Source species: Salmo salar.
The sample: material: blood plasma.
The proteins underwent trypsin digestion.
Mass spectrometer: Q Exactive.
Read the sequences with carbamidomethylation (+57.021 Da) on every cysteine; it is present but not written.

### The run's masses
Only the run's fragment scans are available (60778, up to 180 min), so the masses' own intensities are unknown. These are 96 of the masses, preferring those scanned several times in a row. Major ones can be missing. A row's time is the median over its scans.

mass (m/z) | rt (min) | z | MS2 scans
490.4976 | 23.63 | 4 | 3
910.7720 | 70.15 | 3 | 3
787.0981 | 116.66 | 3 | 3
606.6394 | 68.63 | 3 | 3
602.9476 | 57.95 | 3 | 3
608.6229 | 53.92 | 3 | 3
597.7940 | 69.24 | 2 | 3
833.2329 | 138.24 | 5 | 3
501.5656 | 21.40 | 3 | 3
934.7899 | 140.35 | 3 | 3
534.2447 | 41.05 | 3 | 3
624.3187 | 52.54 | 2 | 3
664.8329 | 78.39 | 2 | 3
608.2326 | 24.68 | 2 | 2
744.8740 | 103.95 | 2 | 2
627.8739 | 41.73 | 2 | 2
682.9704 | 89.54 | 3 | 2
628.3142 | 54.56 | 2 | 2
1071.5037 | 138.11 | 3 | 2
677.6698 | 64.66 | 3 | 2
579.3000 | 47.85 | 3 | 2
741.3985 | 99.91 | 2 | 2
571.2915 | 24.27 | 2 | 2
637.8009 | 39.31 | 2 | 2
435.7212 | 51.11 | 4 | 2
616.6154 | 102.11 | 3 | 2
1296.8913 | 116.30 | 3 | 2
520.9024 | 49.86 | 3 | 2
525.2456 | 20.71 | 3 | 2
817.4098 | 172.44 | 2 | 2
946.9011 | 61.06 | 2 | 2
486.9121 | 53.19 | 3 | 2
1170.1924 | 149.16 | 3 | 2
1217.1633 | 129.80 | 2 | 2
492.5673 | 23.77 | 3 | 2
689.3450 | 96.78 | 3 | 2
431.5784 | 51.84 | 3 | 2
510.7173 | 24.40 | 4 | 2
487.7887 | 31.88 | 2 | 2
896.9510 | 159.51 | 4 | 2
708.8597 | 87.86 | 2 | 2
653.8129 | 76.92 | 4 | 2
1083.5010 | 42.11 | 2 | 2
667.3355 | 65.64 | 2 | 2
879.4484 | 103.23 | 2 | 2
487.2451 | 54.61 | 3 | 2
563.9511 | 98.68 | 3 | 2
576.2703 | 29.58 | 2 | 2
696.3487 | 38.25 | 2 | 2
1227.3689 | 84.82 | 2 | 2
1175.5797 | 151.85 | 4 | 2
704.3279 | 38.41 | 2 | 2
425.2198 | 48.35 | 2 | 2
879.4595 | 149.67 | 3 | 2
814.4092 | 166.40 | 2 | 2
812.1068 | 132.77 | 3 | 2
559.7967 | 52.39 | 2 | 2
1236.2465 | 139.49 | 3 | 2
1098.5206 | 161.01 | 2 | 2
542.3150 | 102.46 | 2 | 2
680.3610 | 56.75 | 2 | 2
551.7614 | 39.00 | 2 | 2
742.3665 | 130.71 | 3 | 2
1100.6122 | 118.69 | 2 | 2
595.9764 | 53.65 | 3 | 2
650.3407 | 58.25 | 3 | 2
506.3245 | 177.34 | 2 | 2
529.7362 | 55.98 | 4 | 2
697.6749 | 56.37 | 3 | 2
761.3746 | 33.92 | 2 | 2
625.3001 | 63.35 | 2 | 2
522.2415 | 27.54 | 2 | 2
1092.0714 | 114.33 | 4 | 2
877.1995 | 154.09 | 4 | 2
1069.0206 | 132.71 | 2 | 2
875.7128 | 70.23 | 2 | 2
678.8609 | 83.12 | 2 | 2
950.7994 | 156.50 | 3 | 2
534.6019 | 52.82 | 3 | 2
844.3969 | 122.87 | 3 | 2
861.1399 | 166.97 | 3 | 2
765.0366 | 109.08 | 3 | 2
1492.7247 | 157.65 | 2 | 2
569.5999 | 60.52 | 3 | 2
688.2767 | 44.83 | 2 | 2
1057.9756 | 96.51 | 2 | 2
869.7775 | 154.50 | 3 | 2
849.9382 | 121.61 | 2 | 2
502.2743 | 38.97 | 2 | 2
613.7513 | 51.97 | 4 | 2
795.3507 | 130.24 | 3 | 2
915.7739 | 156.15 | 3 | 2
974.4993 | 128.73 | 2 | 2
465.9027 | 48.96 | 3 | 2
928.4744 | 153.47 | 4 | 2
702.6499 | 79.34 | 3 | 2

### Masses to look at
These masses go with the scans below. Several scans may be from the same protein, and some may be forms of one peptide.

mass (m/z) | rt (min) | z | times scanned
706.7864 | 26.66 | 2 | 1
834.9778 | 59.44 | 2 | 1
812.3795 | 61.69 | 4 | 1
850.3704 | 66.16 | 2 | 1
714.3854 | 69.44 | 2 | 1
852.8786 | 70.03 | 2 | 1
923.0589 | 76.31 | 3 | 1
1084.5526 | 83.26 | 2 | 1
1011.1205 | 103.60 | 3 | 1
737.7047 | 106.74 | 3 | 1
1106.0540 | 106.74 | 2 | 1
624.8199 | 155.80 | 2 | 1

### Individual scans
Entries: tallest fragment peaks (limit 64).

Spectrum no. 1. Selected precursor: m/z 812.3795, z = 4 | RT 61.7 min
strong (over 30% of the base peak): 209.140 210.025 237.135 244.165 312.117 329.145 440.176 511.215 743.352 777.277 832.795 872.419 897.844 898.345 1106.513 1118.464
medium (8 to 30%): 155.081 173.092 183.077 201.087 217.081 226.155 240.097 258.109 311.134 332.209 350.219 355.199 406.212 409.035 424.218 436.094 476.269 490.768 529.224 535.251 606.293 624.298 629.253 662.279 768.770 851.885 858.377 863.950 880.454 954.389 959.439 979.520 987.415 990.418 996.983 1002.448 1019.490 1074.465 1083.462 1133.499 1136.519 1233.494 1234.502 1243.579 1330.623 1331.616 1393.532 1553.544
Assignment: HVLKGESEVTCSTNGQWSHSFPICEEPK picked at isotope +3 - medium, 80%; else HVLKGESEVTCSTN[Deamidated]GQWSHSFPICEEPK picked at isotope +2 - very low, 5%
The extra dalton could be deamidation or an isotope peak.
Source protein: Complement factor H (cfhl5, A0ABM3CBB4)
Peak labels (first sequence): 244.165 = y2, 662.279 = y5, 872.419 = y7, 1019.490 = y8, 1106.513 = y9, 1243.579 = y10, 1330.623 = y11, 1002.448 = y17++, 237.135 = b2, 350.219 = b3, 880.454 = b8, 979.520 = b9, 226.155 = y2-H2O, 355.199 = y3-H2O, 332.209 = b3-H2O, 209.140 = a2, 1331.616 = y11 iso1

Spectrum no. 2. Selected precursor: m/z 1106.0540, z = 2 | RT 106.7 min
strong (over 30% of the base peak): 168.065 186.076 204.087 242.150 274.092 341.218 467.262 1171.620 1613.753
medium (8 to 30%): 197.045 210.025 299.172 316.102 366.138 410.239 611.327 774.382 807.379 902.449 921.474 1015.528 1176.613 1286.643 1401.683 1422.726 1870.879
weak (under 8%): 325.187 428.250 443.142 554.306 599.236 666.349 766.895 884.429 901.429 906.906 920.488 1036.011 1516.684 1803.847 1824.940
Assignment: [Carbamyl]-VVVSGLPDDDGVIQYGHELR - fairly high, 90%
Source protein: Complement factor H (cfhl5, A0ABM3CBB4)
Peak labels: 554.306 = y4, 611.327 = y5, 774.382 = y6, 902.449 = y7, 1015.528 = y8, 1171.620 = y10, 1286.643 = y11, 1401.683 = y12, 1516.684 = y13, 1613.753 = y14, 807.379 = y14++, 1870.879 = y17, 242.150 = b2, 341.218 = b3, 428.250 = b4, 884.429 = y7-H2O, 410.239 = b4-H2O, 467.262 = b5-H2O, 443.142 = int. PDDD

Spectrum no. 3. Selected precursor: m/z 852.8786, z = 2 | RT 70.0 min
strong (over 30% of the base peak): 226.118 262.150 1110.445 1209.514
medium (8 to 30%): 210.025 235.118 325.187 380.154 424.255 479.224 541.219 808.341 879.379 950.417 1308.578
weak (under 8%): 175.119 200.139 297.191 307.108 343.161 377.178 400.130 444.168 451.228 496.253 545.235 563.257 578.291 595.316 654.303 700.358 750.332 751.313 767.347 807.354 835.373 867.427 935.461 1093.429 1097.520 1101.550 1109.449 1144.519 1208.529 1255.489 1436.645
Assignment: GNPQVVCAAGGMWN[Deamidated]SR - high, 99%
Source protein: Complement factor H (cfhl5, A0ABM3CBB4)
Peak labels: 175.119 = y1, 262.150 = y2, 377.178 = y3, 563.257 = y4, 751.313 = y6, 808.341 = y7, 879.379 = y8, 950.417 = y9, 1110.445 = y10, 1209.514 = y11, 1308.578 = y12, 1436.645 = y13, 767.347 = y14++, 496.253 = b5, 595.316 = b6, 1093.429 = y10-NH3, 380.154 = b4-NH3, 479.224 = b5-NH3, 578.291 = b6-NH3, 226.118 = int. PQ, 325.187 = int. PQV, 424.255 = int. PQVV

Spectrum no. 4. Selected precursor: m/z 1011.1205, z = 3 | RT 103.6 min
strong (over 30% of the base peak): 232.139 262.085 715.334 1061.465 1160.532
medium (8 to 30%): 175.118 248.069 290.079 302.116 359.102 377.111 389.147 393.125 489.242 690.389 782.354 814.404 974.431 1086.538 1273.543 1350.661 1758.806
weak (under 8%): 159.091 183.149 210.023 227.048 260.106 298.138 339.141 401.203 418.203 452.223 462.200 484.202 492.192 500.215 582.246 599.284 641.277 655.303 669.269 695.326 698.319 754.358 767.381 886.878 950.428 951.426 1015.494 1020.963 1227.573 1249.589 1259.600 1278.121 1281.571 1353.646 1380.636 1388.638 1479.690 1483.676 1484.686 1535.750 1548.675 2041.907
Assignment: TCMVSGWSNHLPICEVVSCVPEAADGR - high, 99%
Source protein: Complement factor H (cfhl5, A0ABM3CBB4)
Peak labels: 175.118 = y1, 232.139 = y2, 418.203 = y4, 489.242 = y5, 715.334 = y7, 814.404 = y8, 974.431 = y9, 1061.465 = y10, 1160.532 = y11, 1259.600 = y12, 1388.638 = y13, 1548.675 = y14, 1758.806 = y16, 262.085 = b2, 393.125 = b3, 492.192 = b4, 1273.543 = b11, 1483.676 = b13, 886.878 = b15++, 248.069 = int. SC, 260.106 = int. CV, 290.079 = int. CE, 298.138 = int. PEA, 339.141 = int. SNH, 389.147 = int. CEV, 452.223 = int. SNHL, 484.202 = int. PEAAD, 500.215 = int. PICE, 599.284 = int. PICEV, 159.091 = imm W, 1484.686 = b13 iso1

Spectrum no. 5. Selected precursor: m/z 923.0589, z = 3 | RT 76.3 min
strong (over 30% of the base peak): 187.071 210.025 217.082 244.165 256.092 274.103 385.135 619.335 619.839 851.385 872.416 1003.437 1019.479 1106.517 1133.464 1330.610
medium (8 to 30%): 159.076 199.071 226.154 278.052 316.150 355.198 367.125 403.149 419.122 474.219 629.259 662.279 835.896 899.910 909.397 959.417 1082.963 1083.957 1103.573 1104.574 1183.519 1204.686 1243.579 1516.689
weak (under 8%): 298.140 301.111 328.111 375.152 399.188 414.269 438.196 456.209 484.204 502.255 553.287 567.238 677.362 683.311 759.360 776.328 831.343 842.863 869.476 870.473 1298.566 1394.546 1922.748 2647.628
Assignment: GESEVTCSTN[Deamidated]GQWSHSFPICEEPK - high, 98%
Source protein: Complement factor H (cfhl5, A0ABM3CBB4)
Peak labels: 244.165 = y2, 502.255 = y4, 662.279 = y5, 872.416 = y7, 1019.479 = y8, 1106.517 = y9, 1243.579 = y10, 1330.610 = y11, 1516.689 = y12, 851.385 = y14++, 959.417 = y16++, 1082.963 = y18++, 187.071 = b2, 274.103 = b3, 403.149 = b4, 1133.464 = b20++, 226.154 = y2-H2O, 355.198 = y3-H2O, 842.863 = y14-NH3++, 256.092 = b3-H2O, 385.135 = b4-H2O, 484.204 = b5-H2O, 159.076 = a2, 375.152 = a4, 199.071 = int. ES-H2O, 217.082 = int. ES, 298.140 = int. SEV-H2O, 301.111 = int. N[Deamidated]GQ, 316.150 = int. SEV, 419.122 = int. CEE, 629.259 = int. PICEE

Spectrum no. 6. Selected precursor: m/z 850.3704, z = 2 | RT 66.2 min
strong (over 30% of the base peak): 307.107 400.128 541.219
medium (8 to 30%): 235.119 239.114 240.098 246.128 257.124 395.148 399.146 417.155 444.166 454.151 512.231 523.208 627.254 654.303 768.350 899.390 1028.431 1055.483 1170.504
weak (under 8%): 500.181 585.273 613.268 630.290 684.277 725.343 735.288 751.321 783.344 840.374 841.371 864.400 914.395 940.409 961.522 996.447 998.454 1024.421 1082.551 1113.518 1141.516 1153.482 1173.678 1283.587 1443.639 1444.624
Assignment: QQCIN[Deamidated]GVMNLPHCQ - high, 99%
Source protein: Complement factor H (cfhl5, A0ABM3CBB4)
Peak labels: 307.107 = y2, 444.166 = y3, 541.219 = y4, 654.303 = y5, 768.350 = y6, 899.390 = y7, 998.454 = y8, 1055.483 = y9, 1170.504 = y10, 1283.587 = y11, 257.124 = b2, 417.155 = b3, 523.208 = y4-H2O, 751.321 = y6-NH3, 1153.482 = y10-NH3, 239.114 = b2-H2O, 240.098 = b2-NH3, 399.146 = b3-H2O, 400.128 = b3-NH3, 512.231 = b4-H2O, 627.254 = b5-H2O, 684.277 = b6-H2O, 783.344 = b7-H2O, 1028.431 = b9-H2O, 1141.516 = b10-H2O, 841.371 = prec-H2O++, 235.119 = int. PH, 395.148 = int. PHC

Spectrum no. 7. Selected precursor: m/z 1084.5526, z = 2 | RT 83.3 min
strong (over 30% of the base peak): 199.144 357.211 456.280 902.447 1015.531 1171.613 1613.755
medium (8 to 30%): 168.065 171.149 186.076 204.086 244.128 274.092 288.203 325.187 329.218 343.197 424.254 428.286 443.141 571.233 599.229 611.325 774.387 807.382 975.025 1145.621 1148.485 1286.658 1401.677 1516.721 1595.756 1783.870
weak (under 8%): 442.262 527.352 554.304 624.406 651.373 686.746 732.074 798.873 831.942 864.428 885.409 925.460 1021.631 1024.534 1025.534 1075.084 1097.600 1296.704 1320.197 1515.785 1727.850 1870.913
Compared with scan 2, the neutral mass is about 43.00 Da lighter. Shared peaks include that scan's y6, y7, y8, y10, y11, y12, y14 and y14++. Shifted by that mass: that scan's b2 to 199.144.
Assignment: VVVSGLPDDDGVIQYGHELR - high, 99%
Source protein: Complement factor H (cfhl5, A0ABM3CBB4)
Peak labels: 288.203 = y2, 554.304 = y4, 611.325 = y5, 774.387 = y6, 902.447 = y7, 1015.531 = y8, 1171.613 = y10, 1286.658 = y11, 1401.677 = y12, 1613.755 = y14, 807.382 = y14++, 1783.870 = y16, 199.144 = b2, 442.262 = b5, 1595.756 = y14-H2O, 798.873 = y14-NH3++, 424.254 = b5-H2O, 171.149 = a2, 244.128 = int. VSG, 343.197 = int. VVSG, 357.211 = int. VSGL, 443.141 = int. PDDD, 599.229 = int. PDDDGV

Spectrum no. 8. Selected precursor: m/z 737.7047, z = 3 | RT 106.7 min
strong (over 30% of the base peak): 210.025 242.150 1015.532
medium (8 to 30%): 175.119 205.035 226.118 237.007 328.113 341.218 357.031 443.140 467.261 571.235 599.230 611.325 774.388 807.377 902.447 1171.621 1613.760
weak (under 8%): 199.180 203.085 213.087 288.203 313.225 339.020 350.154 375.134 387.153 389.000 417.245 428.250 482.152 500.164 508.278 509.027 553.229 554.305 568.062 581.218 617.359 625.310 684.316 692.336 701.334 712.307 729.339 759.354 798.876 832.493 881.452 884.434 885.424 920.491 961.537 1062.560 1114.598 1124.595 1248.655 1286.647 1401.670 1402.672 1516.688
The same neutral mass as scan 2, in a different charge state and at about the same time. Shared peaks include that scan's y7, y8, y10, y11, y12, y13, y14 and y14++.
Assignment: [Carbamyl]-VVVSGLPDDDGVIQYGHELR - fairly high, 90%
Source protein: Complement factor H (cfhl5, A0ABM3CBB4)
Peak labels: 175.119 = y1, 288.203 = y2, 417.245 = y3, 554.305 = y4, 611.325 = y5, 774.388 = y6, 902.447 = y7, 1015.532 = y8, 1114.598 = y9, 1171.621 = y10, 1286.647 = y11, 1401.670 = y12, 701.334 = y12++, 1516.688 = y13, 1613.760 = y14, 807.377 = y14++, 242.150 = b2, 341.218 = b3, 428.250 = b4, 884.434 = y7-H2O, 885.424 = y7-NH3, 692.336 = y12-H2O++, 467.261 = b5-H2O, 313.225 = a3, 213.087 = int. PD, 328.113 = int. PDD, 387.153 = int. DDGV, 443.140 = int. PDDD, 500.164 = int. PDDDG, 599.230 = int. PDDDGV, 1402.672 = y12 iso1

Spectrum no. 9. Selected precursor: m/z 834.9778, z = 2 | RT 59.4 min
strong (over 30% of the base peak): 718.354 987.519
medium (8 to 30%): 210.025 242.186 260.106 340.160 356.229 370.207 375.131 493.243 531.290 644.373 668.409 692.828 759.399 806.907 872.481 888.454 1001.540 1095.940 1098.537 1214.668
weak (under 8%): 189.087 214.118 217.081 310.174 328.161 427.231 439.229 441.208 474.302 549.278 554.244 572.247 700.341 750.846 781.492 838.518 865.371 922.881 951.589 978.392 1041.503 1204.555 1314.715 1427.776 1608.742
Assignment: IKNVNVIGIPQNTMK - high, 99%
Source protein: Complement factor H (cfhl5, A0ABM3CBB4)
Peak labels: 493.243 = y4, 718.354 = y6, 888.454 = y8, 1001.540 = y9, 1214.668 = y11, 1427.776 = y13, 242.186 = b2, 356.229 = b3, 668.409 = b6, 781.492 = b7, 838.518 = b8, 951.589 = b9, 700.341 = y6-H2O, 214.118 = int. NV, 328.161 = int. NVN, 340.160 = int. PQN, 427.231 = int. NVNV, 441.208 = int. PQNT, 572.247 = int. PQNTM

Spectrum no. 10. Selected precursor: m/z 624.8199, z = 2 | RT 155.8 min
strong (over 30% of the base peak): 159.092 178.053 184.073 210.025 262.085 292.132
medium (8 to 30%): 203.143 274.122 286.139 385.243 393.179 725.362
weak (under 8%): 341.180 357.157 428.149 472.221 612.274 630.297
Assignment: DGIWTGLITCL - high, 99%
Source protein: Complement factor H (cfhl5, A0ABM3CBB4)
Peak labels: 292.132 = y2, 393.179 = y3, 286.139 = b3, 472.221 = b4, 630.297 = b6, 274.122 = y2-H2O, 612.274 = b6-H2O, 725.362 = b7-H2O, 385.243 = int. TGLI, 159.092 = imm W

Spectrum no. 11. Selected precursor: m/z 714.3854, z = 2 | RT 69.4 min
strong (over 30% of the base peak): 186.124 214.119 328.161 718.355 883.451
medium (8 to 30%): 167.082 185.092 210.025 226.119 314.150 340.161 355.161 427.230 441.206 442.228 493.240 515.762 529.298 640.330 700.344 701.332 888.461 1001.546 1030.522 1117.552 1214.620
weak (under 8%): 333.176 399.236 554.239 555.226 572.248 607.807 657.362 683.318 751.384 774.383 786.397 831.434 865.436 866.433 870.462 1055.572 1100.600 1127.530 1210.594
Against scan 9, the neutral mass is about 241.18 Da lighter. Recurring here: scan 9's y4, y6, y8 and y9. Moved by the same mass: that scan's b6 to 427.230 (b4 here).
Assignment: NVNVIGIPQNTMK - high, 99%
Source protein: Complement factor H (cfhl5, A0ABM3CBB4)
Peak labels: 493.240 = y4, 718.355 = y6, 831.434 = y7, 888.461 = y8, 1001.546 = y9, 657.362 = y12++, 214.119 = b2, 328.161 = b3, 427.230 = b4, 700.344 = y6-H2O, 701.332 = y6-NH3, 186.124 = a2, 399.236 = a4, 226.119 = int. PQ, 340.161 = int. PQN, 441.206 = int. PQNT, 572.248 = int. PQNTM

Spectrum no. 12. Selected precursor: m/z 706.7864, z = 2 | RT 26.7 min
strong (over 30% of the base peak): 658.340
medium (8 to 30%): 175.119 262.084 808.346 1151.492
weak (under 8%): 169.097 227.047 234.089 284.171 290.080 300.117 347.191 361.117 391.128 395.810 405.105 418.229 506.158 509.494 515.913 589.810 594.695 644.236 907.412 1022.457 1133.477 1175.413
Assignment: TCEDVTCEAAEK - high, 99%
Source protein: Complement factor H (cfhl5, A0ABM3CBB4)
Peak labels: 347.191 = y3, 418.229 = y4, 808.346 = y7, 907.412 = y8, 1022.457 = y9, 1151.492 = y10, 262.084 = b2, 391.128 = b3, 506.158 = b4, 1133.477 = y10-H2O, 234.089 = a2, 361.117 = int. CEA, 405.105 = int. CED

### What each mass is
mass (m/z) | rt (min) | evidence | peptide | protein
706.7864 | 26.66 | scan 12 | TCEDVTCEAAEK | cfhl5
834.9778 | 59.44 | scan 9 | IKNVNVIGIPQNTMK | cfhl5
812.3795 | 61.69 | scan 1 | HVLKGESEVTCSTNGQWSHSFPICEEPK picked at isotope +3 (uncertain) | cfhl5
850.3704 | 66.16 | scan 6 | QQCIN[Deamidated]GVMNLPHCQ | cfhl5
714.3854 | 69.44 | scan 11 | NVNVIGIPQNTMK | cfhl5
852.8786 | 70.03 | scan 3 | GNPQVVCAAGGMWN[Deamidated]SR | cfhl5
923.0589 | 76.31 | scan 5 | GESEVTCSTN[Deamidated]GQWSHSFPICEEPK | cfhl5
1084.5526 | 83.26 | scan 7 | VVVSGLPDDDGVIQYGHELR | cfhl5
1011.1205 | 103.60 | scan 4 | TCMVSGWSNHLPICEVVSCVPEAADGR | cfhl5
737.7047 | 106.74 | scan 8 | [Carbamyl]-VVVSGLPDDDGVIQYGHELR | cfhl5
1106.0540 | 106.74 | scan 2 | [Carbamyl]-VVVSGLPDDDGVIQYGHELR | cfhl5
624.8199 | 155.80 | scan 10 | DGIWTGLITCL | cfhl5

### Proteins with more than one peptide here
- Scans 1, 2, 3, 4, 5, 6, 7, 8, 9, 10, 11 and 12: 10 peptides of Complement factor H (cfhl5, A0ABM3CBB4). These scans cover residues 146-192, 204-219, 222-248, 262-289, 338-348 and 402-415 of its 415 residues.